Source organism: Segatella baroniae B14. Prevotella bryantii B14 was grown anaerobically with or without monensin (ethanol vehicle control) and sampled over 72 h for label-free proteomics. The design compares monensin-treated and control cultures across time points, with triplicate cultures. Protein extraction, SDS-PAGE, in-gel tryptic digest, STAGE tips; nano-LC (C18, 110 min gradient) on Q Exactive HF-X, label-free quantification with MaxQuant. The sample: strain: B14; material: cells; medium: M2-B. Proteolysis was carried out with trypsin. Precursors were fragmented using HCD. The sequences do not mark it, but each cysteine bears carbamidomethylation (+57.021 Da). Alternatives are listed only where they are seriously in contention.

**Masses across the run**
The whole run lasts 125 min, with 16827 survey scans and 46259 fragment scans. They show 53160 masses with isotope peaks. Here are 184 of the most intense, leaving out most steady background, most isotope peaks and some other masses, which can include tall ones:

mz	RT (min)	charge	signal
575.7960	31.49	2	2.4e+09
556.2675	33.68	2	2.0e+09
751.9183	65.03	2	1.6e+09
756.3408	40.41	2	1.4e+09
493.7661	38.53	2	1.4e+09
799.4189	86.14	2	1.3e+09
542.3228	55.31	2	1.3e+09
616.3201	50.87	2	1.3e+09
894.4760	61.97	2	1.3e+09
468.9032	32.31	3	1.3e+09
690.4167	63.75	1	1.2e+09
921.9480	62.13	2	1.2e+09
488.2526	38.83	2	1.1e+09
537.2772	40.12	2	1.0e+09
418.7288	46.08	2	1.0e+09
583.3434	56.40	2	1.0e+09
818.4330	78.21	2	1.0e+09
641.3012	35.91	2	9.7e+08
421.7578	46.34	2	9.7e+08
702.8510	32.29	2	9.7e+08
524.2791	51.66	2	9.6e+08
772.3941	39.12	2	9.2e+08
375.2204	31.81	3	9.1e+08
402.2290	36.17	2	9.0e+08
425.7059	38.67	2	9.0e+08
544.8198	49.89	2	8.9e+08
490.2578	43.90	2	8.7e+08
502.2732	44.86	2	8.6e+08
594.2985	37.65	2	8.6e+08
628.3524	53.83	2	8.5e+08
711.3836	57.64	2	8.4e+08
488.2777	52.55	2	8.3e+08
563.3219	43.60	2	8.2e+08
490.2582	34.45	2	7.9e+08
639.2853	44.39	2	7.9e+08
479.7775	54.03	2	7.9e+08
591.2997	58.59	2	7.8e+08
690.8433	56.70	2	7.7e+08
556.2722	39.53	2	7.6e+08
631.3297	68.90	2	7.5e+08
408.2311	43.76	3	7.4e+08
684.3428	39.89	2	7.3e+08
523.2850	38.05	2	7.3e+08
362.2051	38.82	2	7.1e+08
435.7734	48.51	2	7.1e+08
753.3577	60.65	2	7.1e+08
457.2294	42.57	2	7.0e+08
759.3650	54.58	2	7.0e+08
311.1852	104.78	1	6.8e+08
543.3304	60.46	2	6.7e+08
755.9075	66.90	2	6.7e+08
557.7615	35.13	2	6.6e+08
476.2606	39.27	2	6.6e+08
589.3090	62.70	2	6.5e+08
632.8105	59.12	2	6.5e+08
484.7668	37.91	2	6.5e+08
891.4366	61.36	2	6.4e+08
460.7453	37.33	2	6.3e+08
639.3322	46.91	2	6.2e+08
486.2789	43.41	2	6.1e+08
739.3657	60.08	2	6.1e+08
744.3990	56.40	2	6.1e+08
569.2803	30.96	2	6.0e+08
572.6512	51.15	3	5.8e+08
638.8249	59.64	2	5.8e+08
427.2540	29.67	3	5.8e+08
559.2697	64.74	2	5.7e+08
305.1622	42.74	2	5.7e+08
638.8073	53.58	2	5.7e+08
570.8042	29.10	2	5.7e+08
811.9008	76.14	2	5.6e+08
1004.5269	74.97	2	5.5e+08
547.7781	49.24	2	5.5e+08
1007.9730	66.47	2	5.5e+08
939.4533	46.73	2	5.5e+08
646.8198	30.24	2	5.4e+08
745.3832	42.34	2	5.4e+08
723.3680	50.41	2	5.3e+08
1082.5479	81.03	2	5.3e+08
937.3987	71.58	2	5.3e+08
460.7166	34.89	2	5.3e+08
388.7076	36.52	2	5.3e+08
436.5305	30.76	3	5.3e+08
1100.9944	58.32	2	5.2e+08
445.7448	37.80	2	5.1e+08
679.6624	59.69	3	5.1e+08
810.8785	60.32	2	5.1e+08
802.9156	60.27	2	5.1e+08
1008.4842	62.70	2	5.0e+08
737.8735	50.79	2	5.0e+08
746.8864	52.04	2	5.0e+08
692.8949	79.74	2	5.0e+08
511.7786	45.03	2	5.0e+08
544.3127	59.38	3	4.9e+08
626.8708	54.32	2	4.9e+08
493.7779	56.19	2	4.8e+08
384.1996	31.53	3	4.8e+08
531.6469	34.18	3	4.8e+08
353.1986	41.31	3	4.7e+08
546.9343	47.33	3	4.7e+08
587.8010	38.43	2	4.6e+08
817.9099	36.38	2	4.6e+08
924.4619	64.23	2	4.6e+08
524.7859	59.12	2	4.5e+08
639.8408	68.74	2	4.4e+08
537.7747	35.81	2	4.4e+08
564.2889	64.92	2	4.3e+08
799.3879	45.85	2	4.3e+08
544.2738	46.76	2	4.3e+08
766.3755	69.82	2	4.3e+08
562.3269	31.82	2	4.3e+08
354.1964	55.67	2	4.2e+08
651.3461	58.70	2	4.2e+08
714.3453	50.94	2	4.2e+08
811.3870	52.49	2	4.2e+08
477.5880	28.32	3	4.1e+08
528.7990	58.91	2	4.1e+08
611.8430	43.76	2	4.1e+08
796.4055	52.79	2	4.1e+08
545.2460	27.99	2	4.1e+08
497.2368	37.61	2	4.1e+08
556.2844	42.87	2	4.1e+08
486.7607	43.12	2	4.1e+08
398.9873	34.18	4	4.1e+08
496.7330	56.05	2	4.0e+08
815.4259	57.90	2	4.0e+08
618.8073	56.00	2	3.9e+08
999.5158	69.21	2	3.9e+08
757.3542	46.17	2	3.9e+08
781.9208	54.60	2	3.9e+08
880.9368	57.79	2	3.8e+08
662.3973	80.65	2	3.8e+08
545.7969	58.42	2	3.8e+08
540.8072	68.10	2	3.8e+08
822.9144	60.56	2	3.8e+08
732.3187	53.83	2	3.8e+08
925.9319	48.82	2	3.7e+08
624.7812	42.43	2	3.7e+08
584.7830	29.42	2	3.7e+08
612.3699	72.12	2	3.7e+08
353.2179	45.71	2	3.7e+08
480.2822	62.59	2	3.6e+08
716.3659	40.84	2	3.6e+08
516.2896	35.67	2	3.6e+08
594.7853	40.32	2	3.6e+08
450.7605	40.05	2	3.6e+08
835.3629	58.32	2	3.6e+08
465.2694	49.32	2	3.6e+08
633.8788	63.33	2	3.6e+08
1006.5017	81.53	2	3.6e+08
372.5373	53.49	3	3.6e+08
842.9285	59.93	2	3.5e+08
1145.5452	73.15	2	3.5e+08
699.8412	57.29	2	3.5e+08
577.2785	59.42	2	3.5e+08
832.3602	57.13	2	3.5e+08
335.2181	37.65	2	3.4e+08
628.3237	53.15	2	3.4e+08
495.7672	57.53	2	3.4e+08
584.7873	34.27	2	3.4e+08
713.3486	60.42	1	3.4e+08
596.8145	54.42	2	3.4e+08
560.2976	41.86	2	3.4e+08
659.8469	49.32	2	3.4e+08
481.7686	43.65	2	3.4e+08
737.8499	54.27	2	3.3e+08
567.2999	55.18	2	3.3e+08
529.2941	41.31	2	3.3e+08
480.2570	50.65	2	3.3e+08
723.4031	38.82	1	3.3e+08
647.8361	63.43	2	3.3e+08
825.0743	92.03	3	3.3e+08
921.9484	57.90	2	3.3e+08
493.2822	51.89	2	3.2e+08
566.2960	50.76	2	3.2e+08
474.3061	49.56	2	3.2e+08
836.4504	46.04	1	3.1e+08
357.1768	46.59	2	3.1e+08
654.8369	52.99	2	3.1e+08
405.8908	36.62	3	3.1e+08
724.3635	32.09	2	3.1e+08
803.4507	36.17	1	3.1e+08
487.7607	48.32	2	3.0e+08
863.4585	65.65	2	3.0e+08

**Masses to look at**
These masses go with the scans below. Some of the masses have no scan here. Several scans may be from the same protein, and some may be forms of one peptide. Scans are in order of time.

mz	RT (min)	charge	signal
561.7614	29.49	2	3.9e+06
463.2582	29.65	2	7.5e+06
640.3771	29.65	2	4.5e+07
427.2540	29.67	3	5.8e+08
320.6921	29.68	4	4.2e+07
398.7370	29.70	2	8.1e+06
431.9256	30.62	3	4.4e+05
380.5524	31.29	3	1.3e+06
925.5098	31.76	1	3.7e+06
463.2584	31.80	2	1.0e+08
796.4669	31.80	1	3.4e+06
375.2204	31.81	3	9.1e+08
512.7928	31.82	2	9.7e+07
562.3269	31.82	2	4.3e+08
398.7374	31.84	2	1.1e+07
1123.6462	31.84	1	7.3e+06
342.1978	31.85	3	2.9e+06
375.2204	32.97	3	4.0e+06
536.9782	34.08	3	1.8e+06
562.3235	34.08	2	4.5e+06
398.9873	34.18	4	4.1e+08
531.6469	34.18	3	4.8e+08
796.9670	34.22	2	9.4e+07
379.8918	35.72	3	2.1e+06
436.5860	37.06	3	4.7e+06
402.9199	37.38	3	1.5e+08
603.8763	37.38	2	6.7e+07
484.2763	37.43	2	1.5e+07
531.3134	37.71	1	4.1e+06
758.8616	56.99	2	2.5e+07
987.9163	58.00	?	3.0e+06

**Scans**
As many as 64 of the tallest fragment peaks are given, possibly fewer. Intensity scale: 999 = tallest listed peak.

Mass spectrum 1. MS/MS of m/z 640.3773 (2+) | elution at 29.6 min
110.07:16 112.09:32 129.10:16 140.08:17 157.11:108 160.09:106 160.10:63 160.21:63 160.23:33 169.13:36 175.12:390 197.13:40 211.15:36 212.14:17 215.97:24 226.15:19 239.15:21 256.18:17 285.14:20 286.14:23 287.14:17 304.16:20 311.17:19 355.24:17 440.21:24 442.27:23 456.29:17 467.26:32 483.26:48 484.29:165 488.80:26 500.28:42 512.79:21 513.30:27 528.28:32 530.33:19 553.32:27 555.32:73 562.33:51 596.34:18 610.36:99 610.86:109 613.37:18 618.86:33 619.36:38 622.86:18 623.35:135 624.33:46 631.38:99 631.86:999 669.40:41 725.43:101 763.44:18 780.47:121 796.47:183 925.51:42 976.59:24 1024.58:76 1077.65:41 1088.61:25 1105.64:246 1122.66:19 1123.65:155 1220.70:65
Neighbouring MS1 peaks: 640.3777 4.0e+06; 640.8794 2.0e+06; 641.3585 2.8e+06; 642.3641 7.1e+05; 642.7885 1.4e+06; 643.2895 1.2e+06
Assignment: RVVEAPKPVER
Estimated confidence: 99%
Fragment ions: 631.86 -> prec-NH3^2, 175.12 -> y1, 1105.64 -> b10, 796.47 -> y7, 484.29 -> b4, 1123.65 -> y10, 780.47 -> b7, 157.11 -> y1-H2O, 725.43 -> y6, 631.38 -> prec-H2O^2, 610.36 -> y5-H2O, 1024.58 -> y9, 555.32 -> b5, 562.33 -> y10^2, 483.26 -> y4-NH3, 500.28 -> y4, 925.51 -> y8, 1077.65 -> a10, 197.13 -> int. PV, 169.13 -> int. PV-CO, 467.26 -> b4-NH3, 112.09 -> imm R-NH3, 553.32 -> b10^2, 488.80 -> b9^2, 1088.61 -> b10-NH3, 976.59 -> b9, 239.15 -> b2-NH3, 512.79 -> y9^2, 304.16 -> y2, 226.15 -> int. PK, 763.44 -> b7-NH3, 355.24 -> b3, 456.29 -> a4, 287.14 -> y2-NH3, 256.18 -> b2

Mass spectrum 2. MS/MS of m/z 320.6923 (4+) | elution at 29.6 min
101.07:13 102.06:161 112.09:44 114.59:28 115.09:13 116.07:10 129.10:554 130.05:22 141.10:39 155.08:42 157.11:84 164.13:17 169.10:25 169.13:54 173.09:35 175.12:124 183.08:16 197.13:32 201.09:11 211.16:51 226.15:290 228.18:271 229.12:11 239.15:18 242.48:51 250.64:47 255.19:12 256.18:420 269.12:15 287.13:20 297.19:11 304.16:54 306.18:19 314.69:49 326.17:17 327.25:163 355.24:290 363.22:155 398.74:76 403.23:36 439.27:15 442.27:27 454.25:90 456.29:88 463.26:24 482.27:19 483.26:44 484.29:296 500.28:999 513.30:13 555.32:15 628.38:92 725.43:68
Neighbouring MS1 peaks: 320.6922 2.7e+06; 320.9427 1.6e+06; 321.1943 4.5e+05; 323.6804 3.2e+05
The same neutral mass as scan 1, at another charge and at about the same time. Shared peaks include that scan's b2, b3, b4, b5, y1, y2, y4 and y6.
Assignment: RVVEAPKPVER
Estimated confidence: 99%
Fragment ions: 500.28 -> y4, 256.18 -> b2, 484.29 -> b4, 226.15 -> int. PK, 355.24 -> b3, 228.18 -> a2, 327.25 -> a3, 102.06 -> imm E, 363.22 -> y6^2, 175.12 -> y1, 628.38 -> y5, 454.25 -> y8-H2O^2, 456.29 -> a4, 157.11 -> y1-H2O, 398.74 -> y7^2, 725.43 -> y6, 169.13 -> int. PV-CO, 304.16 -> y2, 242.48 -> y6^3, 314.69 -> y5^2, 250.64 -> y4^2, 483.26 -> y4-NH3, 112.09 -> imm R-NH3, 141.10 -> int. AP-CO, 403.23 -> y3, 173.09 -> int. EA-CO, 197.13 -> int. PV, 169.10 -> int. AP, 463.26 -> y8^2, 287.13 -> y2-NH3, 482.27 -> y4-H2O, 306.18 -> y5-NH3^2, 239.15 -> b2-NH3, 326.17 -> int. PVE, 183.08 -> int. EA-H2O, 439.27 -> b8^2, 555.32 -> b5, 297.19 -> int. APK, 229.12 -> int. VE, 201.09 -> int. EA

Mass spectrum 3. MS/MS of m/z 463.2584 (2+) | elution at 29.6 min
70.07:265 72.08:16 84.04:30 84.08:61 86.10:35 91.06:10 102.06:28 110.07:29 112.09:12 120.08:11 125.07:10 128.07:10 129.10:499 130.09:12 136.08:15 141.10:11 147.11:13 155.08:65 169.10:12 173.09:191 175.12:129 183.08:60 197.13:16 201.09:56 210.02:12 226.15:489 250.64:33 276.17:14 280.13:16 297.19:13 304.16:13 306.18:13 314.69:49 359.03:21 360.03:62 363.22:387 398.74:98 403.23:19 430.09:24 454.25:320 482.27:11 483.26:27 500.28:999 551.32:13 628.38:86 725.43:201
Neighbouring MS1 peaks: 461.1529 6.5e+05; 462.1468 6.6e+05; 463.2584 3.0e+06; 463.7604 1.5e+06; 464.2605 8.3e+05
Relative to scan 1, this peptide measures about 354.24 Da lighter. The two peak together, so the shorter may have broken off the longer in the ion source. The peaks in common include that scan's y1, y2, y4 and y6. Moved by the same mass: scan 1's b5 to 201.09 (b2 here).
Assignment: EAPKPVER
Estimated confidence: 99%
Fragment ions: 500.28 -> y4, 226.15 -> int. PK, 363.22 -> y6^2, 454.25 -> prec-H2O^2, 70.07 -> imm P, 725.43 -> y6, 173.09 -> a2, 175.12 -> y1, 398.74 -> y7^2, 628.38 -> y5, 84.08 -> imm K-NH3, 183.08 -> b2-H2O, 201.09 -> b2, 314.69 -> y5^2, 250.64 -> y4^2, 84.04 -> imm E-H2O, 102.06 -> a1, 483.26 -> y4-NH3, 403.23 -> y3, 72.08 -> imm V, 280.13 -> b3-H2O, 197.13 -> int. PV, 304.16 -> y2, 551.32 -> int. PKPVE, 297.19 -> int. APK, 306.18 -> y5-NH3^2, 112.09 -> imm R-NH3, 169.10 -> int. AP, 482.27 -> y4-H2O, 141.10 -> int. AP-CO

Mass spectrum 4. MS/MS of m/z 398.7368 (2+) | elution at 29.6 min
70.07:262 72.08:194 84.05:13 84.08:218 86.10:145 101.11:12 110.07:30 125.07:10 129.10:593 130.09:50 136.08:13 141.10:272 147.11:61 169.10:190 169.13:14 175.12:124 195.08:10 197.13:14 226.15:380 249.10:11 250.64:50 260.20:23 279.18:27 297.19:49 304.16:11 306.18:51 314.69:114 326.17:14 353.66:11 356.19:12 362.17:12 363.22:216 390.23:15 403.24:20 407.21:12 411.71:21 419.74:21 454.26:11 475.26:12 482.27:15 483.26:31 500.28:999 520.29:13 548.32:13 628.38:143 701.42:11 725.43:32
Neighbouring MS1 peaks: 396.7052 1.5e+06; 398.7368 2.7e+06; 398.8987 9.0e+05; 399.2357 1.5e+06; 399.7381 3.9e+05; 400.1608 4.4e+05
Against scan 3, this peptide measures about 129.04 Da lighter. Recurring here: scan 3's y1, y2, y4, y4^2, y5, y5^2, y6 and y6^2.
Assignment: APKPVER
Estimated confidence: 99%
Fragment ions: 500.28 -> y4, 226.15 -> int. PK, 141.10 -> a2, 70.07 -> imm P, 84.08 -> imm K-NH3, 363.22 -> y6^2, 72.08 -> imm V, 169.10 -> b2, 628.38 -> y5, 175.12 -> y1, 314.69 -> y5^2, 306.18 -> y5-NH3^2, 250.64 -> y4^2, 297.19 -> b3, 725.43 -> y6, 483.26 -> y4-NH3, 279.18 -> b3-H2O, 390.23 -> prec-NH3^2, 482.27 -> y4-H2O, 326.17 -> int. PVE, 197.13 -> int. PV, 169.13 -> int. PV-CO, 84.05 -> imm E-H2O, 101.11 -> imm K, 304.16 -> y2

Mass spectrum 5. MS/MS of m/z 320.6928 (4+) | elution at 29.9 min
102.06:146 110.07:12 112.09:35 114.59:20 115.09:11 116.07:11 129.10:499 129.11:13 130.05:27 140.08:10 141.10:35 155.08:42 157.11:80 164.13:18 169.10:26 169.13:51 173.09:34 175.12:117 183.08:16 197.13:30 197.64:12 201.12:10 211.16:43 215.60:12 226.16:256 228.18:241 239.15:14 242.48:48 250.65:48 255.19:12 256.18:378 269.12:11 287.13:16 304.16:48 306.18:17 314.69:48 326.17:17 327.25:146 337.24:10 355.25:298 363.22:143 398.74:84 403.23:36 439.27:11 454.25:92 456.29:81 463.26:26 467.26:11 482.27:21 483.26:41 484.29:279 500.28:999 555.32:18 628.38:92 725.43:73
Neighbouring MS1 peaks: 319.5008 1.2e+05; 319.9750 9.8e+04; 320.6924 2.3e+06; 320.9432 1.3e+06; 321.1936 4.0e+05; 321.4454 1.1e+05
The same precursor as scan 2 and at about the same time. Shared peaks include scan 2's y4^2, y5, y5^2, y6, y6^2, y6^3, y7^2 and y8^2.
Assignment: RVVEAPKPVER
Estimated confidence: 99%
Fragment ions: 500.28 -> y4, 256.18 -> b2, 355.25 -> b3, 484.29 -> b4, 226.16 -> int. PK, 228.18 -> a2, 102.06 -> imm E, 327.25 -> a3, 363.22 -> y6^2, 175.12 -> y1, 628.38 -> y5, 454.25 -> y8-H2O^2, 398.74 -> y7^2, 456.29 -> a4, 157.11 -> y1-H2O, 725.43 -> y6, 169.13 -> int. PV-CO, 314.69 -> y5^2, 242.48 -> y6^3, 250.65 -> y4^2, 304.16 -> y2, 483.26 -> y4-NH3, 403.23 -> y3, 112.09 -> imm R-NH3, 141.10 -> int. AP-CO, 197.13 -> int. PV, 463.26 -> y8^2, 169.10 -> int. AP, 482.27 -> y4-H2O, 555.32 -> b5, 326.17 -> int. PVE, 306.18 -> y5-NH3^2, 287.13 -> y2-NH3, 239.15 -> b2-NH3, 129.11 -> a1, 439.27 -> b8^2, 467.26 -> b4-NH3, 337.24 -> b3-H2O

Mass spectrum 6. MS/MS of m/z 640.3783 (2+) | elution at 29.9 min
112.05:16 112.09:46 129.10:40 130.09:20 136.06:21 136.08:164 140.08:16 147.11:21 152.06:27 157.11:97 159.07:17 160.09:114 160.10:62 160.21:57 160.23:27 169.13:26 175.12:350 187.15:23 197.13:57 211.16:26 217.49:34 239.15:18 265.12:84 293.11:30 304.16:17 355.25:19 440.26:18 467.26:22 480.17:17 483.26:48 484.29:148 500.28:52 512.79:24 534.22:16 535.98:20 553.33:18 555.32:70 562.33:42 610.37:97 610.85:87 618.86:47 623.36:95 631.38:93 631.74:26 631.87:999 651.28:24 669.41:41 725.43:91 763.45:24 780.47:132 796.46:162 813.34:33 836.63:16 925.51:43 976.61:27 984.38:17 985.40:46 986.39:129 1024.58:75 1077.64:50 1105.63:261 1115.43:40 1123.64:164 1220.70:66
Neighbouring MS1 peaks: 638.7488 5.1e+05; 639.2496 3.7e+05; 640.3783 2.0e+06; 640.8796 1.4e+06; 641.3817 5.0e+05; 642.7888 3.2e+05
The same neutral mass as scan 5, at another charge and at about the same time. Recurring here: that scan's b3, b4, b5, y1, y2, y4 and y6.
Assignment: RVVEAPKPVER
Estimated confidence: 99%
Fragment ions: 631.87 -> prec-NH3^2, 175.12 -> y1, 1105.63 -> b10, 1123.64 -> y10, 796.46 -> y7, 484.29 -> b4, 780.47 -> b7, 610.37 -> y5-H2O, 157.11 -> y1-H2O, 631.38 -> prec-H2O^2, 725.43 -> y6, 1024.58 -> y9, 555.32 -> b5, 197.13 -> int. PV, 500.28 -> y4, 1077.64 -> a10, 483.26 -> y4-NH3, 112.09 -> imm R-NH3, 925.51 -> y8, 562.33 -> y10^2, 976.61 -> b9, 169.13 -> int. PV-CO, 763.45 -> b7-NH3, 512.79 -> y9^2, 467.26 -> b4-NH3, 355.25 -> b3, 553.33 -> b10^2, 239.15 -> b2-NH3, 304.16 -> y2

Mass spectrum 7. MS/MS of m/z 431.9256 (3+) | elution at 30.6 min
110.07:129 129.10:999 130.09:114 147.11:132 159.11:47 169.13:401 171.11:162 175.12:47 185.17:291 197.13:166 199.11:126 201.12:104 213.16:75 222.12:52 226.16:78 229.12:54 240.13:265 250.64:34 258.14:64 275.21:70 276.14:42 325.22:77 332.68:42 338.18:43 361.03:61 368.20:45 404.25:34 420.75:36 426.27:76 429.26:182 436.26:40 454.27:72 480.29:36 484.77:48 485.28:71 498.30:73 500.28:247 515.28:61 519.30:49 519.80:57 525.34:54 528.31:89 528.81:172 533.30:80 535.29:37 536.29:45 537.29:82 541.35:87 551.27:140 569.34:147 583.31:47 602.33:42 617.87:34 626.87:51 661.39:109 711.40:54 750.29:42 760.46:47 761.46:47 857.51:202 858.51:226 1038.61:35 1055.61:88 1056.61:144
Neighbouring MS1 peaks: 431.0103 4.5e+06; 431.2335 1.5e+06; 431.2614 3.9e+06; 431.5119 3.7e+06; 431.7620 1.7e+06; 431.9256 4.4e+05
Assignment: RVVE[Methyl]APKPVER
Estimated confidence: 35%
Alternative assignments: none of these (65%)
Fragment ions: 500.28 -> y4, 569.34 -> b5, 541.35 -> a5, 498.30 -> b4, 519.80 -> y9^2, 175.12 -> y1, 480.29 -> b4-H2O, 1038.61 -> y9, 250.64 -> y4^2

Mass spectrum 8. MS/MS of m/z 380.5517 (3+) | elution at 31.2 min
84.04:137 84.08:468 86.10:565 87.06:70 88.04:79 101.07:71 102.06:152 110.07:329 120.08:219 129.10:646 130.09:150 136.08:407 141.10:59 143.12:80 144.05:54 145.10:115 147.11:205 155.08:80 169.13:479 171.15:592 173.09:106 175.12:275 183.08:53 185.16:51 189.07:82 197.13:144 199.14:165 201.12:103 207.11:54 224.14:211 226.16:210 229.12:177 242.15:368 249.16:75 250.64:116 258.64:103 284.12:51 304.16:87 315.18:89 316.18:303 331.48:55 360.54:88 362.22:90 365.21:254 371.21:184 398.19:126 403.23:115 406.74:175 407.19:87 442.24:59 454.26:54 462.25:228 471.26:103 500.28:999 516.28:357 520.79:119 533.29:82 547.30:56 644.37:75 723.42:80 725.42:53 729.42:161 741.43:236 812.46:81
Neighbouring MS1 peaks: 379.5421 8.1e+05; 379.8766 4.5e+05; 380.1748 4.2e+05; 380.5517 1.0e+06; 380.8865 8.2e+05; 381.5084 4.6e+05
Relative to scan 2, this peptide measures about 140.11 Da lighter. Shared peaks include scan 2's y1, y2 and y3.
Assignment: VVEAPKP[Oxidation]VER
Estimated confidence: 60%
Alternative assignments: VVEAP[Oxidation]KPVER (10%); none of these (30%)
Fragment ions, taking the likeliest candidate: 171.15 -> a2, 84.08 -> imm K-NH3, 516.28 -> y4, 175.12 -> y1, 741.43 -> y6, 462.25 -> y8-H2O^2, 371.21 -> y6^2, 406.74 -> y7^2, 199.14 -> b2, 102.06 -> imm E, 84.04 -> imm E-H2O, 520.79 -> y9^2, 403.23 -> y3, 258.64 -> y4^2, 471.26 -> y8^2, 362.22 -> y6-H2O^2, 304.16 -> y2, 812.46 -> y7, 723.42 -> y6-H2O, 644.37 -> y5

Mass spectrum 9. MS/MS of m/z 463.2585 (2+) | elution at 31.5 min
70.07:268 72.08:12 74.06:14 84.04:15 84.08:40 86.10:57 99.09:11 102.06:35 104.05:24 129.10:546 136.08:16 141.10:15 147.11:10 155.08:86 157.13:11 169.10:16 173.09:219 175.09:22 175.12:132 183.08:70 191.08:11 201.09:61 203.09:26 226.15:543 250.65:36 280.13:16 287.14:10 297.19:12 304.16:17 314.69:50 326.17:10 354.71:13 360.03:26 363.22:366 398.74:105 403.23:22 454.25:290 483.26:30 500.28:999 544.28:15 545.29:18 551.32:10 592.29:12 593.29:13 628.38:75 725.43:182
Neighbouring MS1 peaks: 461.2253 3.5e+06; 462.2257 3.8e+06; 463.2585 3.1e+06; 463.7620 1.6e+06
Same precursor as scan 3, but 2 min later. The peaks in common include scan 3's y3, y4, y4^2, y5, y5^2, y6, y6^2 and y7^2.
Assignment: EAPKPVER
Estimated confidence: 99%
Fragment ions: 500.28 -> y4, 226.15 -> int. PK, 363.22 -> y6^2, 454.25 -> prec-H2O^2, 70.07 -> imm P, 173.09 -> a2, 725.43 -> y6, 175.12 -> y1, 398.74 -> y7^2, 628.38 -> y5, 183.08 -> b2-H2O, 201.09 -> b2, 314.69 -> y5^2, 84.08 -> imm K-NH3, 250.65 -> y4^2, 102.06 -> a1, 483.26 -> y4-NH3, 403.23 -> y3, 304.16 -> y2, 169.10 -> int. AP, 280.13 -> b3-H2O, 141.10 -> int. AP-CO, 84.04 -> imm E-H2O, 354.71 -> y6-NH3^2, 297.19 -> int. APK, 72.08 -> imm V, 551.32 -> int. PKPVE, 287.14 -> y2-NH3, 326.17 -> int. PVE

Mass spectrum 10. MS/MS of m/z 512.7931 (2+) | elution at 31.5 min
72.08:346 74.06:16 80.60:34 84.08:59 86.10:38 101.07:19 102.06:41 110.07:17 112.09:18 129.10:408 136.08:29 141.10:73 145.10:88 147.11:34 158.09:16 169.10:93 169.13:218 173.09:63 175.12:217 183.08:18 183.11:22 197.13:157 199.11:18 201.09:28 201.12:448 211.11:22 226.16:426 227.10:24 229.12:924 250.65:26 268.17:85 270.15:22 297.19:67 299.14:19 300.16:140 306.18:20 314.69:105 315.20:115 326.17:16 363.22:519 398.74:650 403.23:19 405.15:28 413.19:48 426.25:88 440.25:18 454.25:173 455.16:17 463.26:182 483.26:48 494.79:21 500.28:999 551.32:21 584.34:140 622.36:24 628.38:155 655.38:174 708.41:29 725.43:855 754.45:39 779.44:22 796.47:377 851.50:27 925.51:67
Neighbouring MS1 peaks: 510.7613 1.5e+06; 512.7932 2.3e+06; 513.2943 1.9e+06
Compared with scan 9, this peptide measures about 99.07 Da heavier. The two peak together, so the shorter may have broken off the longer in the ion source. Recurring here: that scan's y3, y4, y4^2, y5, y5^2, y6, y6^2 and y7^2. Moved by the same mass: that scan's b2 to 300.16 (b3 here).
Assignment: VEAPKPVER
Estimated confidence: 99%
Fragment ions: 500.28 -> y4, 229.12 -> b2, 725.43 -> y6, 398.74 -> y7^2, 363.22 -> y6^2, 201.12 -> a2, 226.16 -> int. PK, 796.47 -> y7, 72.08 -> imm V, 169.13 -> int. PV-CO, 175.12 -> y1, 463.26 -> y8^2, 454.25 -> y8-H2O^2, 197.13 -> int. PV, 628.38 -> y5, 300.16 -> b3, 314.69 -> y5^2, 169.10 -> int. AP, 141.10 -> int. AP-CO, 297.19 -> int. APK, 925.51 -> y8, 173.09 -> int. EA-CO, 84.08 -> imm K-NH3, 483.26 -> y4-NH3, 102.06 -> imm E, 708.41 -> y6-NH3, 201.09 -> int. EA, 250.65 -> y4^2, 622.36 -> b6, 211.11 -> b2-H2O, 779.44 -> y7-NH3, 551.32 -> int. PKPVE, 306.18 -> y5-NH3^2, 403.23 -> y3, 183.08 -> int. EA-H2O, 112.09 -> imm R-NH3, 158.09 -> y1-NH3, 326.17 -> int. PVE

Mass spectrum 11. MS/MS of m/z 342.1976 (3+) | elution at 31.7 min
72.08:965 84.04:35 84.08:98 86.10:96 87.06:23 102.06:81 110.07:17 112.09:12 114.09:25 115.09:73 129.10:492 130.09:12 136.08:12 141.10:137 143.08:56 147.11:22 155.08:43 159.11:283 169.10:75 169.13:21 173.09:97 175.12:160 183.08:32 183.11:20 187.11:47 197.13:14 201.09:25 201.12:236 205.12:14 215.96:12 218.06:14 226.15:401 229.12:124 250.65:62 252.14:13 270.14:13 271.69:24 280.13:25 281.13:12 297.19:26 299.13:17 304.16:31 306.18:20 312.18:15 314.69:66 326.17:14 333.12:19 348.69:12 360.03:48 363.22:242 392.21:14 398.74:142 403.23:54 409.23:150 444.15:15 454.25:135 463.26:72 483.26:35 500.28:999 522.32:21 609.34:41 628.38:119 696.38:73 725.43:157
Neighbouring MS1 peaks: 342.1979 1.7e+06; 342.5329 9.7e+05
The same neutral mass as scan 10, at another charge and at about the same time. Recurring here: that scan's y4, y4^2, y5, y5^2, y6, y6^2, y7^2 and y8^2.
Assignment: VEAPKPVER
Estimated confidence: 99%
Fragment ions: 500.28 -> y4, 72.08 -> imm V, 226.15 -> int. PK, 363.22 -> y6^2, 201.12 -> a2, 175.12 -> y1, 725.43 -> y6, 398.74 -> y7^2, 141.10 -> int. AP-CO, 454.25 -> y8-H2O^2, 229.12 -> b2, 628.38 -> y5, 84.08 -> imm K-NH3, 102.06 -> imm E, 169.10 -> int. AP, 463.26 -> y8^2, 314.69 -> y5^2, 250.65 -> y4^2, 403.23 -> y3, 84.04 -> imm E-H2O, 483.26 -> y4-NH3, 304.16 -> y2, 297.19 -> int. APK, 169.13 -> int. PV-CO, 306.18 -> y5-NH3^2, 197.13 -> int. PV, 326.17 -> int. PVE, 112.09 -> imm R-NH3

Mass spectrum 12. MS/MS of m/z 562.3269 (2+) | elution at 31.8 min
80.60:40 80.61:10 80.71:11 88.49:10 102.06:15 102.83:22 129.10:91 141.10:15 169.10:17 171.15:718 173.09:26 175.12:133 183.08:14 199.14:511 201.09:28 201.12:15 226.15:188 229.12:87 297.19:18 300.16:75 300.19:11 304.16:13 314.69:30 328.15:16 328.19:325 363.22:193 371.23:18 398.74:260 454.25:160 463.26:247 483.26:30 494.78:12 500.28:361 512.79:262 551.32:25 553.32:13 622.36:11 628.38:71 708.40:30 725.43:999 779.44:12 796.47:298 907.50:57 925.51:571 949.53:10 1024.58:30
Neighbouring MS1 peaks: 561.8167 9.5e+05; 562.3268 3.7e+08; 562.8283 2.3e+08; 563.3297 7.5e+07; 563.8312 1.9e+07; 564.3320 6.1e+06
Against scan 10, the neutral mass is about 99.07 Da heavier. The two peak together, so the shorter may have broken off the longer in the ion source. Recurring here: that scan's y5, y5^2, y6, y6^2, y7, y7^2, y8 and y8^2. Shifted by that mass: scan 10's b2 to 328.19 (b3 here).
Assignment: VVEAPKPVER
Estimated confidence: 99%
Fragment ions: 725.43 -> y6, 171.15 -> a2, 925.51 -> y8, 199.14 -> b2, 500.28 -> y4, 328.19 -> b3, 796.47 -> y7, 512.79 -> y9^2, 398.74 -> y7^2, 463.26 -> y8^2, 363.22 -> y6^2, 226.15 -> int. PK, 454.25 -> y8-H2O^2, 175.12 -> y1, 229.12 -> int. VE, 300.16 -> int. VEA, 628.38 -> y5, 907.50 -> y8-H2O, 708.40 -> y6-NH3, 314.69 -> y5^2, 483.26 -> y4-NH3, 1024.58 -> y9, 201.09 -> int. EA, 173.09 -> int. EA-CO, 551.32 -> int. PKPVE, 297.19 -> int. APK, 169.10 -> int. AP, 201.12 -> int. VE-CO, 141.10 -> int. AP-CO, 102.06 -> imm E, 183.08 -> int. EA-H2O, 304.16 -> y2, 553.32 -> prec-H2O^2, 779.44 -> y7-NH3, 300.19 -> a3, 949.53 -> b9

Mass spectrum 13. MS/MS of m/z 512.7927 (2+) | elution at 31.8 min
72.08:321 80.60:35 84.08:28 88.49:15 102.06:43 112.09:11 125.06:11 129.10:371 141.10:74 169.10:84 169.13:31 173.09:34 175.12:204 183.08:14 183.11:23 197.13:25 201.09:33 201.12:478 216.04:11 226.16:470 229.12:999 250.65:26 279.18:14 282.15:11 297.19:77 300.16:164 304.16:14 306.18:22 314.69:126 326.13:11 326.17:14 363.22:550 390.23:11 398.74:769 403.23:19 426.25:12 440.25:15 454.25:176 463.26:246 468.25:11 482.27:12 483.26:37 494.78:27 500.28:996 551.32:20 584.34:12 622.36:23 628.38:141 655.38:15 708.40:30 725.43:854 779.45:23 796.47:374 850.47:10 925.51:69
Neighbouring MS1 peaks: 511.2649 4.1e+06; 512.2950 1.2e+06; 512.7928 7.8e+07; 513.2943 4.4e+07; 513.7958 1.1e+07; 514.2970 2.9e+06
The same neutral mass as scan 11, at another charge and at about the same time. Shared peaks include that scan's y4, y4^2, y5, y5^2, y6, y6^2, y7^2 and y8^2.
Assignment: VEAPKPVER
Estimated confidence: 99%
Fragment ions: 229.12 -> b2, 500.28 -> y4, 725.43 -> y6, 398.74 -> y7^2, 363.22 -> y6^2, 201.12 -> a2, 226.16 -> int. PK, 796.47 -> y7, 72.08 -> imm V, 463.26 -> y8^2, 175.12 -> y1, 454.25 -> y8-H2O^2, 300.16 -> b3, 628.38 -> y5, 314.69 -> y5^2, 169.10 -> int. AP, 297.19 -> int. APK, 141.10 -> int. AP-CO, 925.51 -> y8, 102.06 -> imm E, 483.26 -> y4-NH3, 173.09 -> int. EA-CO, 201.09 -> int. EA, 169.13 -> int. PV-CO, 708.40 -> y6-NH3, 84.08 -> imm K-NH3, 250.65 -> y4^2, 197.13 -> int. PV, 622.36 -> b6, 779.45 -> y7-NH3, 306.18 -> y5-NH3^2, 551.32 -> int. PKPVE, 403.23 -> y3, 304.16 -> y2, 183.08 -> int. EA-H2O, 326.17 -> int. PVE, 482.27 -> y4-H2O, 390.23 -> y7-NH3^2, 282.15 -> b3-H2O, 112.09 -> imm R-NH3, 850.47 -> b8

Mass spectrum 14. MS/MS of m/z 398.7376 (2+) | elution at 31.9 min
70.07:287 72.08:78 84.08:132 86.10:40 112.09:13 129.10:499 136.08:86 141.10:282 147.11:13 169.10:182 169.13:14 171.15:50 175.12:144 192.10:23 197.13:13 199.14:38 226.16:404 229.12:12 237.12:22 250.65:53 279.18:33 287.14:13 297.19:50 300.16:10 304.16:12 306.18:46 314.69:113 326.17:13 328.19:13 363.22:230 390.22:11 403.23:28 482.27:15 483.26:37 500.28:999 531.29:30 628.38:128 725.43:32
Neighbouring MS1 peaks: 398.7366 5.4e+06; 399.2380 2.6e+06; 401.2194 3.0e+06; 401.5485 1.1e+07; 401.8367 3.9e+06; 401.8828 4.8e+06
The same precursor as scan 4, but 2 min later. Recurring here: that scan's y1, y2, y4, y4^2, y5, y5^2, y6 and y6^2.
Assignment: APKPVER
Estimated confidence: 99%
Fragment ions: 500.28 -> y4, 226.16 -> int. PK, 70.07 -> imm P, 141.10 -> a2, 363.22 -> y6^2, 169.10 -> b2, 175.12 -> y1, 84.08 -> imm K-NH3, 628.38 -> y5, 314.69 -> y5^2, 72.08 -> imm V, 250.65 -> y4^2, 297.19 -> b3, 306.18 -> y5-NH3^2, 483.26 -> y4-NH3, 279.18 -> b3-H2O, 725.43 -> y6, 403.23 -> y3, 482.27 -> y4-H2O, 169.13 -> int. PV-CO, 287.14 -> y2-NH3, 326.17 -> int. PVE, 197.13 -> int. PV, 112.09 -> imm R-NH3, 304.16 -> y2, 229.12 -> int. VE, 390.22 -> prec-NH3^2

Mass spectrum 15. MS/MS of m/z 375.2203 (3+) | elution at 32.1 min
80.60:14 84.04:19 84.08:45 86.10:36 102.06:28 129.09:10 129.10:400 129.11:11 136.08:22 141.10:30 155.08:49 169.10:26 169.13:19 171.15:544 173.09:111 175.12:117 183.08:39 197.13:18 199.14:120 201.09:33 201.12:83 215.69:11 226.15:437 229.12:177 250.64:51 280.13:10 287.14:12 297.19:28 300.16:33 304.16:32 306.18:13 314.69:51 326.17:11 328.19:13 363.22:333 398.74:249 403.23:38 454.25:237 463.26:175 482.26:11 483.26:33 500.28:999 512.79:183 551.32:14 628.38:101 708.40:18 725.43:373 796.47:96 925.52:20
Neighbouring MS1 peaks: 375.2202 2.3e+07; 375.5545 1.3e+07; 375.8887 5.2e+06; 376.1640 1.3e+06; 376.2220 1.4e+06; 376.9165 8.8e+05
Same neutral mass as scan 12, in a different charge state and at about the same time. Shared peaks include scan 12's y5^2, y6, y6^2, y7, y7^2, y8, y8^2 and y9^2.
Assignment: VVEAPKPVER
Estimated confidence: 99%
Fragment ions: 500.28 -> y4, 171.15 -> a2, 226.15 -> int. PK, 725.43 -> y6, 363.22 -> y6^2, 398.74 -> y7^2, 454.25 -> y8-H2O^2, 512.79 -> y9^2, 229.12 -> int. VE, 463.26 -> y8^2, 199.14 -> b2, 175.12 -> y1, 173.09 -> int. EA-CO, 628.38 -> y5, 796.47 -> y7, 201.12 -> int. VE-CO, 314.69 -> y5^2, 250.64 -> y4^2, 84.08 -> imm K-NH3, 183.08 -> int. EA-H2O, 403.23 -> y3, 300.16 -> int. VEA, 483.26 -> y4-NH3, 201.09 -> int. EA, 304.16 -> y2, 141.10 -> int. AP-CO, 102.06 -> imm E, 297.19 -> int. APK, 169.10 -> int. AP, 925.52 -> y8, 84.04 -> imm E-H2O, 169.13 -> int. PV-CO, 708.40 -> y6-NH3, 197.13 -> int. PV, 551.32 -> int. PKPVE, 306.18 -> y5-NH3^2, 328.19 -> b3, 287.14 -> y2-NH3, 326.17 -> int. PVE, 129.11 -> imm R

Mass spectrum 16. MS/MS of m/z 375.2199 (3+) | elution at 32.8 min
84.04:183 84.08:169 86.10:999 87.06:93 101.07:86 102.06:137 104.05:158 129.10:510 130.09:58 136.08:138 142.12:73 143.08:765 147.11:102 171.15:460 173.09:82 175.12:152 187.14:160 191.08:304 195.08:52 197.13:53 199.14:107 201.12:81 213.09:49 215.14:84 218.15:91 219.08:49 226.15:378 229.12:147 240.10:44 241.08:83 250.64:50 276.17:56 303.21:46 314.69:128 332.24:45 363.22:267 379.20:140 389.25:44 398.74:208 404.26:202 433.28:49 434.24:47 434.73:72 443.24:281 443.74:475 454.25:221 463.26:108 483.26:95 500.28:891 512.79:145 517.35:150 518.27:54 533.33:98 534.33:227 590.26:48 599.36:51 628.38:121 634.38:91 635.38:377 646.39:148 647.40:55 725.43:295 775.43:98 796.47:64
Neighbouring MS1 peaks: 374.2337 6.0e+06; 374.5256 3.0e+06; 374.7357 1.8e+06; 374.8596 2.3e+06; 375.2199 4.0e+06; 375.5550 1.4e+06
The same precursor as scan 15. Shared peaks include scan 15's y5, y5^2, y6, y6^2, y7, y7^2, y8^2 and y9^2.
Assignment: VVEAPKPVER
Estimated confidence: 99%
Fragment ions: 500.28 -> y4, 171.15 -> a2, 725.43 -> y6, 363.22 -> y6^2, 454.25 -> y8-H2O^2, 398.74 -> y7^2, 84.04 -> imm E-H2O, 84.08 -> imm K-NH3, 175.12 -> y1, 512.79 -> y9^2, 102.06 -> imm E, 314.69 -> y5^2, 628.38 -> y5, 463.26 -> y8^2, 199.14 -> b2, 483.26 -> y4-NH3, 796.47 -> y7, 250.64 -> y4^2

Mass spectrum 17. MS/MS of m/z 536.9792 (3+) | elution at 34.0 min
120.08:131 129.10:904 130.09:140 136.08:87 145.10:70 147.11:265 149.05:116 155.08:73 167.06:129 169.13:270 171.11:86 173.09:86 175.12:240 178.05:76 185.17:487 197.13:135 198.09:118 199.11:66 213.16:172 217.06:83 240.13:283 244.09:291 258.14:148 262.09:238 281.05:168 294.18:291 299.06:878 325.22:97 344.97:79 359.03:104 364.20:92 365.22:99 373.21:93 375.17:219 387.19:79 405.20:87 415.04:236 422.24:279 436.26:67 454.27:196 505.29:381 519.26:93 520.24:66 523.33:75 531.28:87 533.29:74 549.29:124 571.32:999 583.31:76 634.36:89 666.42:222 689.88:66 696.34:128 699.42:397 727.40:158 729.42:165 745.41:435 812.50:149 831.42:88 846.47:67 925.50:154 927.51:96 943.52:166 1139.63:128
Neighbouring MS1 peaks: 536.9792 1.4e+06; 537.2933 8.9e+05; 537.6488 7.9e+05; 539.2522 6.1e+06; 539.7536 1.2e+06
Assignment: IVEKPVPTP[Oxidation]VKEEK
Estimated confidence: 55%
Alternative assignments: none of these (45%)
Fragment ions: 129.10 -> y1-H2O, 185.17 -> a2, 745.41 -> y6, 294.18 -> int. PVP, 147.11 -> y1, 666.42 -> b6, 454.27 -> int. VEKP, 213.16 -> b2, 943.52 -> y8, 727.40 -> y6-H2O, 925.50 -> y8-H2O, 258.14 -> y2-H2O, 130.09 -> y1-NH3, 1139.63 -> y10, 325.22 -> int. KPV, 373.21 -> y6^2, 364.20 -> y6-H2O^2, 634.36 -> y11^2, 405.20 -> y3, 387.19 -> y3-H2O, 533.29 -> y4, 689.88 -> y12-H2O^2

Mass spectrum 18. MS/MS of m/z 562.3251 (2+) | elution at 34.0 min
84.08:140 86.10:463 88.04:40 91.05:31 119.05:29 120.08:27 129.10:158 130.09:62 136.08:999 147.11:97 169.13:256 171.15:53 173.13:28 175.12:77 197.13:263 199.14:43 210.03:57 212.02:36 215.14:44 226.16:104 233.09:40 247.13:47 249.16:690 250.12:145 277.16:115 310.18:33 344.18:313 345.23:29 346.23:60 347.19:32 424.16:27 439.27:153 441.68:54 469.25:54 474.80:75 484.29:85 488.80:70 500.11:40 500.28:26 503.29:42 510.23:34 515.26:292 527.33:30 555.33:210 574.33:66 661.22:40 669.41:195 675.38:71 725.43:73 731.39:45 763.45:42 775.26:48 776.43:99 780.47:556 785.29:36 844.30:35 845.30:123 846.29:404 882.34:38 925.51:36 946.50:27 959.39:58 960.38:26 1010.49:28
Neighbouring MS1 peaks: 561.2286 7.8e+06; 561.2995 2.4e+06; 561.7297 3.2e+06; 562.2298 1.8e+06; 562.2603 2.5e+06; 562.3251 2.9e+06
Same neutral mass as scan 16, at another charge. Shared peaks include that scan's b2, y1, y4 and y6.
Assignment: VVEAPKPVER
Estimated confidence: 90%
Fragment ions: 84.08 -> imm K-NH3, 175.12 -> y1, 725.43 -> y6, 171.15 -> a2, 199.14 -> b2, 925.51 -> y8, 310.18 -> b3-H2O, 500.28 -> y4
Likely co-fragmented peptide: ISM[Oxidation]TTASLQR, charge 2, m/z 562.29; its peaks: 503.29 -> y4, 574.33 -> y5, 675.38 -> y6, 776.43 -> y7, 1010.49 -> y9

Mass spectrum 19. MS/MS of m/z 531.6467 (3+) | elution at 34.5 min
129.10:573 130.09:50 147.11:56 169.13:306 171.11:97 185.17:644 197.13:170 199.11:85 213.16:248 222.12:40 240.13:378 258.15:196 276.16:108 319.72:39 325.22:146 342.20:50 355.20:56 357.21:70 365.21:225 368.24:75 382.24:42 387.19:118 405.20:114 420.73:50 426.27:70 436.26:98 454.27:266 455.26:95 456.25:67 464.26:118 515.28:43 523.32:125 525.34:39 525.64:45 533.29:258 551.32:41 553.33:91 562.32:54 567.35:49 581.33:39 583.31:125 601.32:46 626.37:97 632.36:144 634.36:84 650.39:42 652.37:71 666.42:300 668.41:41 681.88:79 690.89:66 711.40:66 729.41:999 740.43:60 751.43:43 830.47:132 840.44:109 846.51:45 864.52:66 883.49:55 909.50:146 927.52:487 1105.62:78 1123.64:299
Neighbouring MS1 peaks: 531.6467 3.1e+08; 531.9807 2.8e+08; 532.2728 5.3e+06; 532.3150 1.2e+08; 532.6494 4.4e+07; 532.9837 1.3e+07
Assignment: IVEKPVPTPVKEEK
Estimated confidence: 99%
Fragment ions: 729.41 -> y6, 185.17 -> a2, 129.10 -> y1-H2O, 927.52 -> y8, 169.13 -> int. PV-CO, 666.42 -> b6, 1123.64 -> y10, 454.27 -> int. VEKP, 533.29 -> y4, 213.16 -> b2, 365.21 -> y6^2, 258.15 -> y2-H2O, 197.13 -> int. PV, 909.50 -> y8-H2O, 325.22 -> int. KPV, 632.36 -> y5, 830.47 -> y7, 523.32 -> int. PTPVK, 583.31 -> int. PVKEE, 387.19 -> y3-H2O, 464.26 -> y8^2, 405.20 -> y3, 276.16 -> y2, 626.37 -> y11^2, 171.11 -> int. PT-CO, 199.11 -> int. PT, 681.88 -> y12-H2O^2, 1105.62 -> y10-H2O, 652.37 -> int. PTPVKE, 357.21 -> int. VEK, 426.27 -> int. TPVK, 690.89 -> y12^2, 864.52 -> b8, 711.40 -> y6-H2O, 740.43 -> y13^2, 147.11 -> y1, 355.20 -> int. EKP, 562.32 -> y10^2, 130.09 -> y1-NH3, 342.20 -> b3, 567.35 -> b5, 525.64 -> prec-H2O^3, 846.51 -> b8-H2O, 515.28 -> y4-H2O, 382.24 -> b7^2, 650.39 -> b12-H2O^2

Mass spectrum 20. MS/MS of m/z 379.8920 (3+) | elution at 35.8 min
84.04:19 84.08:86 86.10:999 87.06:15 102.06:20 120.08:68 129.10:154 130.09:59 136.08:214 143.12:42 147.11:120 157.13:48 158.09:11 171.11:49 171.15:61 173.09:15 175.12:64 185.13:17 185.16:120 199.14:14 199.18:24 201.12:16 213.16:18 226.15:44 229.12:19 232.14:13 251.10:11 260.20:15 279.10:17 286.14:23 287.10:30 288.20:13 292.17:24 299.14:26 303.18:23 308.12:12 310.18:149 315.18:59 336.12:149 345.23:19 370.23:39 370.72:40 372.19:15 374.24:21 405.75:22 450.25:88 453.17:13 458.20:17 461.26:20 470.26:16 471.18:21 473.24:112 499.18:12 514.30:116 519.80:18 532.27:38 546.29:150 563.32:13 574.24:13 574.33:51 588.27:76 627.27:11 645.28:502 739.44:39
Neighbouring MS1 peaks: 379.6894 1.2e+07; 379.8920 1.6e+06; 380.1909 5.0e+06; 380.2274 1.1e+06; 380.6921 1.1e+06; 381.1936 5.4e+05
Assignment: VVEAPKPVE[Methyl]R
Estimated confidence: 40%
Alternative assignments: none of these (60%)
Fragment ions: 310.18 -> b3-H2O, 514.30 -> y4, 84.08 -> imm K-NH3, 175.12 -> y1, 171.15 -> a2, 370.23 -> y6^2, 739.44 -> y6, 405.75 -> y7^2, 461.26 -> y8-H2O^2, 102.06 -> imm E, 84.04 -> imm E-H2O, 519.80 -> y9^2, 470.26 -> y8^2, 199.14 -> b2, 158.09 -> y1-NH3

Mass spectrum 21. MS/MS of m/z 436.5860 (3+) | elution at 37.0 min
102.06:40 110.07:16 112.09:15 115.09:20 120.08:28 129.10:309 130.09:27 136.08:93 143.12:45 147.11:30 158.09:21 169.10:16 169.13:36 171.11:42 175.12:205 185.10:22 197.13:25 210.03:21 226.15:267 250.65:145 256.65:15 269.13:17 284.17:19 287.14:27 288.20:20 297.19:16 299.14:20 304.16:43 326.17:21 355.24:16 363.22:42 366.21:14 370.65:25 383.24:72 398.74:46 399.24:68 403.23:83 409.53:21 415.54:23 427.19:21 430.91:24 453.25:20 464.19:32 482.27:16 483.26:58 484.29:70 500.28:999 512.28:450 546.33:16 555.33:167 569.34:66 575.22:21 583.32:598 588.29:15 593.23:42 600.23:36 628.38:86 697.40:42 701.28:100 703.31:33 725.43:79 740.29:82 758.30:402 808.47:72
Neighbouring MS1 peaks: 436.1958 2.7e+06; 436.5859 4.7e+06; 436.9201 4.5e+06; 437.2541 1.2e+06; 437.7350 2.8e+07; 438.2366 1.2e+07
Against scan 5, the neutral mass is about 27.99 Da heavier. Recurring here: scan 5's y2, y3, y4, y4^2, y5, y6, y6^2 and y7^2. Moved by the same mass: scan 5's b2 to 284.17, b3 to 383.24, b4 to 512.28, b5 to 583.32.
Assignment: [Formyl]-RVVEAPKPVER
Estimated confidence: 85%
Alternative assignments: none of these (15%)
Fragment ions: 500.28 -> y4, 583.32 -> b5, 512.28 -> b4, 226.15 -> int. PK, 175.12 -> y1, 555.33 -> a5, 250.65 -> y4^2, 628.38 -> y5, 403.23 -> y3, 725.43 -> y6, 808.47 -> b7, 383.24 -> b3, 484.29 -> a4, 483.26 -> y4-NH3, 398.74 -> y7^2, 304.16 -> y2, 363.22 -> y6^2, 102.06 -> imm E, 169.13 -> int. PV-CO, 287.14 -> y2-NH3, 197.13 -> int. PV, 430.91 -> prec-NH3^3, 185.10 -> b1, 158.09 -> y1-NH3, 326.17 -> int. PVE, 284.17 -> b2, 355.24 -> a3, 169.10 -> int. AP, 297.19 -> int. APK, 482.27 -> y4-H2O, 112.09 -> imm R-NH3, 256.65 -> b4^2, 366.21 -> b3-NH3

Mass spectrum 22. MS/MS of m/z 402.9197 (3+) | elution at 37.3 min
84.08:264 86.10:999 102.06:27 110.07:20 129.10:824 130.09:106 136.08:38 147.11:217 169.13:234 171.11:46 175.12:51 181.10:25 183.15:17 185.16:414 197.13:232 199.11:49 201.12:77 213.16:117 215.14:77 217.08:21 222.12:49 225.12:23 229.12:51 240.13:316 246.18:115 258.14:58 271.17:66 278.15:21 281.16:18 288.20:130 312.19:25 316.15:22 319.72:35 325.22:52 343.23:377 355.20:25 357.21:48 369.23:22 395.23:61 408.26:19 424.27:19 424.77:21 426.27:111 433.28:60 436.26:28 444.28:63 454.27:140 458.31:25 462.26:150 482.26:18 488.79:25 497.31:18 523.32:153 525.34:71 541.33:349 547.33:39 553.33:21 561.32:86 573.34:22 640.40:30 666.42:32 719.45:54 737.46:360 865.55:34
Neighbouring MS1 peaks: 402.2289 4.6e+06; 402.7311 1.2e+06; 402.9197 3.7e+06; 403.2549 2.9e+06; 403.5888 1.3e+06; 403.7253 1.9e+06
Compared with scan 19, the neutral mass is about 386.18 Da lighter. Shared peaks include that scan's b2, b6 and y1. Shifted by that mass, divided by the ion's charge: scan 19's y5 to 246.18 (y2 here), y6 to 343.23 (y3 here), y7 to 444.28 (y4 here), y8 to 541.33 (y5 here), y8^2 to 271.17 (y5^2 here).
Assignment: IVEKPVPTPVK
Estimated confidence: 99%
Fragment ions: 86.10 -> imm L/I, 129.10 -> y1-H2O, 185.16 -> a2, 343.23 -> y3, 737.46 -> y7, 541.33 -> y5, 240.13 -> int. EK-H2O, 84.08 -> imm K-NH3, 169.13 -> int. PV-CO, 197.13 -> int. PV, 147.11 -> y1, 523.32 -> y5-H2O, 454.27 -> int. VEKP, 213.16 -> b2, 246.18 -> y2, 426.27 -> y4-H2O, 130.09 -> y1-NH3, 201.12 -> int. VE-CO, 271.17 -> y5^2, 444.28 -> y4, 395.23 -> int. PVPT, 433.28 -> y8^2, 258.14 -> int. EK, 719.45 -> y7-H2O, 325.22 -> y3-H2O, 229.12 -> int. VE, 199.11 -> int. PT, 357.21 -> int. VEK, 171.11 -> int. PT-CO, 547.33 -> y10^2, 865.55 -> y8, 666.42 -> b6, 640.40 -> y6, 102.06 -> imm E, 181.10 -> int. PT-H2O, 312.19 -> y6-NH3^2, 355.20 -> int. EKP, 488.79 -> y9-H2O^2, 369.23 -> y7^2, 424.77 -> y8-NH3^2, 424.27 -> y8-H2O^2

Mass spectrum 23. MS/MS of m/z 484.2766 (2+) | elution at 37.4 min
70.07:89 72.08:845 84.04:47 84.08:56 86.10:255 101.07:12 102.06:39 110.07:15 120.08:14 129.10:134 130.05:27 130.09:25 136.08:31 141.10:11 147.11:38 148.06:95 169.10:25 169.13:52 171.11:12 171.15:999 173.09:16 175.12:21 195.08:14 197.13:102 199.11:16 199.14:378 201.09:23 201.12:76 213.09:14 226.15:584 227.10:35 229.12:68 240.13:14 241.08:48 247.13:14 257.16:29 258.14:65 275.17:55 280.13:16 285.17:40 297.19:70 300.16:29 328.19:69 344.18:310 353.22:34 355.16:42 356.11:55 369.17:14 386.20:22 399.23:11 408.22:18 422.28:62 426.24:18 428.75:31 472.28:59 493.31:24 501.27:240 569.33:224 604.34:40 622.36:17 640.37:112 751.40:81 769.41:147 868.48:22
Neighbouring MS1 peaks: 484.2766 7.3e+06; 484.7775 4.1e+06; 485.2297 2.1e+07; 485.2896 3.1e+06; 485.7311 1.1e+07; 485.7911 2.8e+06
Relative to scan 18, this peptide measures about 156.10 Da lighter. Shared peaks include that scan's b2. Shifted by that mass: scan 18's y4 to 344.18 (y3 here), y6 to 569.33 (y5 here), y8 to 769.41 (y7 here).
Assignment: VVEAPKPVE
Estimated confidence: 99%
Fragment ions: 171.15 -> a2, 72.08 -> imm V, 226.15 -> int. PK, 199.14 -> b2, 344.18 -> y3, 569.33 -> y5, 769.41 -> y7, 640.37 -> y6, 197.13 -> int. PV, 148.06 -> y1, 70.07 -> imm P, 751.40 -> y7-H2O, 297.19 -> int. APK, 328.19 -> b3, 229.12 -> y2-H2O, 422.28 -> int. PKPV, 472.28 -> y4, 84.08 -> imm K-NH3, 169.13 -> int. PV-CO, 84.04 -> imm E-H2O, 285.17 -> y5^2, 102.06 -> imm E, 300.16 -> int. VEA, 130.05 -> y1-H2O, 169.10 -> int. AP, 201.09 -> int. EA, 868.48 -> y8, 426.24 -> int. EAPK, 622.36 -> y6-H2O, 173.09 -> int. EA-CO, 247.13 -> y2, 399.23 -> b4, 141.10 -> int. AP-CO

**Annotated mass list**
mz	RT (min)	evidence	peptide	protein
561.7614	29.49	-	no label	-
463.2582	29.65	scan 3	EAPKPVER	Major outer membrane protein OmpA (D8DWD3)
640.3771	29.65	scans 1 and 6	RVVEAPKPVER	Major outer membrane protein OmpA (D8DWD3)
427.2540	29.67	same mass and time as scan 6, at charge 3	RVVEAPKPVER	Major outer membrane protein OmpA (D8DWD3)
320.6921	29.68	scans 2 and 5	RVVEAPKPVER	Major outer membrane protein OmpA (D8DWD3)
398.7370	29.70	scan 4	APKPVER	Major outer membrane protein OmpA (D8DWD3)
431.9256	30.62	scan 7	RVVE[Methyl]APKPVER (only a guess)	Major outer membrane protein OmpA (D8DWD3), if the peptide is right
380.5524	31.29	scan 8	VVEAPKP[Oxidation]VER (uncertain)	Major outer membrane protein OmpA (D8DWD3), if the peptide is right
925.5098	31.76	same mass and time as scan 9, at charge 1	EAPKPVER	Major outer membrane protein OmpA (D8DWD3)
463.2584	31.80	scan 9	EAPKPVER	Major outer membrane protein OmpA (D8DWD3)
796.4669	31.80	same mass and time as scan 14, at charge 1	APKPVER	Major outer membrane protein OmpA (D8DWD3)
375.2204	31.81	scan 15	VVEAPKPVER	Major outer membrane protein OmpA (D8DWD3)
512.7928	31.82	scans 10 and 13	VEAPKPVER	Major outer membrane protein OmpA (D8DWD3)
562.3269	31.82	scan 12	VVEAPKPVER	Major outer membrane protein OmpA (D8DWD3)
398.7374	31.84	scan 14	APKPVER	Major outer membrane protein OmpA (D8DWD3)
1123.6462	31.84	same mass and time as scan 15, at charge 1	VVEAPKPVER	Major outer membrane protein OmpA (D8DWD3)
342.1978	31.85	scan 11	VEAPKPVER	Major outer membrane protein OmpA (D8DWD3)
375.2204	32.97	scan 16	VVEAPKPVER	Major outer membrane protein OmpA (D8DWD3)
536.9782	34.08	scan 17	IVEKPVPTP[Oxidation]VKEEK (uncertain)	Major outer membrane protein OmpA (D8DWD3), if the peptide is right
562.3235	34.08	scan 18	VVEAPKPVER	Major outer membrane protein OmpA (D8DWD3)
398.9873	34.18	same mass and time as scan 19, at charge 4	IVEKPVPTPVKEEK	Major outer membrane protein OmpA (D8DWD3)
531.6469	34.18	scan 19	IVEKPVPTPVKEEK	Major outer membrane protein OmpA (D8DWD3)
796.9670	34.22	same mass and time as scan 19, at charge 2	IVEKPVPTPVKEEK	Major outer membrane protein OmpA (D8DWD3)
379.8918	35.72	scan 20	VVEAPKPVE[Methyl]R (only a guess)	Major outer membrane protein OmpA (D8DWD3), if the peptide is right
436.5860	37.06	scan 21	[Formyl]-RVVEAPKPVER	Major outer membrane protein OmpA (D8DWD3)
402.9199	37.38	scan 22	IVEKPVPTPVK	Major outer membrane protein OmpA (D8DWD3)
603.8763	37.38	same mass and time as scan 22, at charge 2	IVEKPVPTPVK	Major outer membrane protein OmpA (D8DWD3)
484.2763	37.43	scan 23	VVEAPKPVE	Major outer membrane protein OmpA (D8DWD3)
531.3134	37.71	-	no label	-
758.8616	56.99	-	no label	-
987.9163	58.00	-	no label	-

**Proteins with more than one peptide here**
- Scans 1, 2, 3, 4, 5, 6, 9, 10, 11, 12, 13, 14, 15, 16, 18, 19, 21, 22 and 23: 8 peptides of Major outer membrane protein OmpA (PBR_1963, D8DWD3, Segatella baroniae). These scans cover residues 236-246 and 251-264 of its 373 residues. Scans 7, 8, 17 and 20 may belong here too.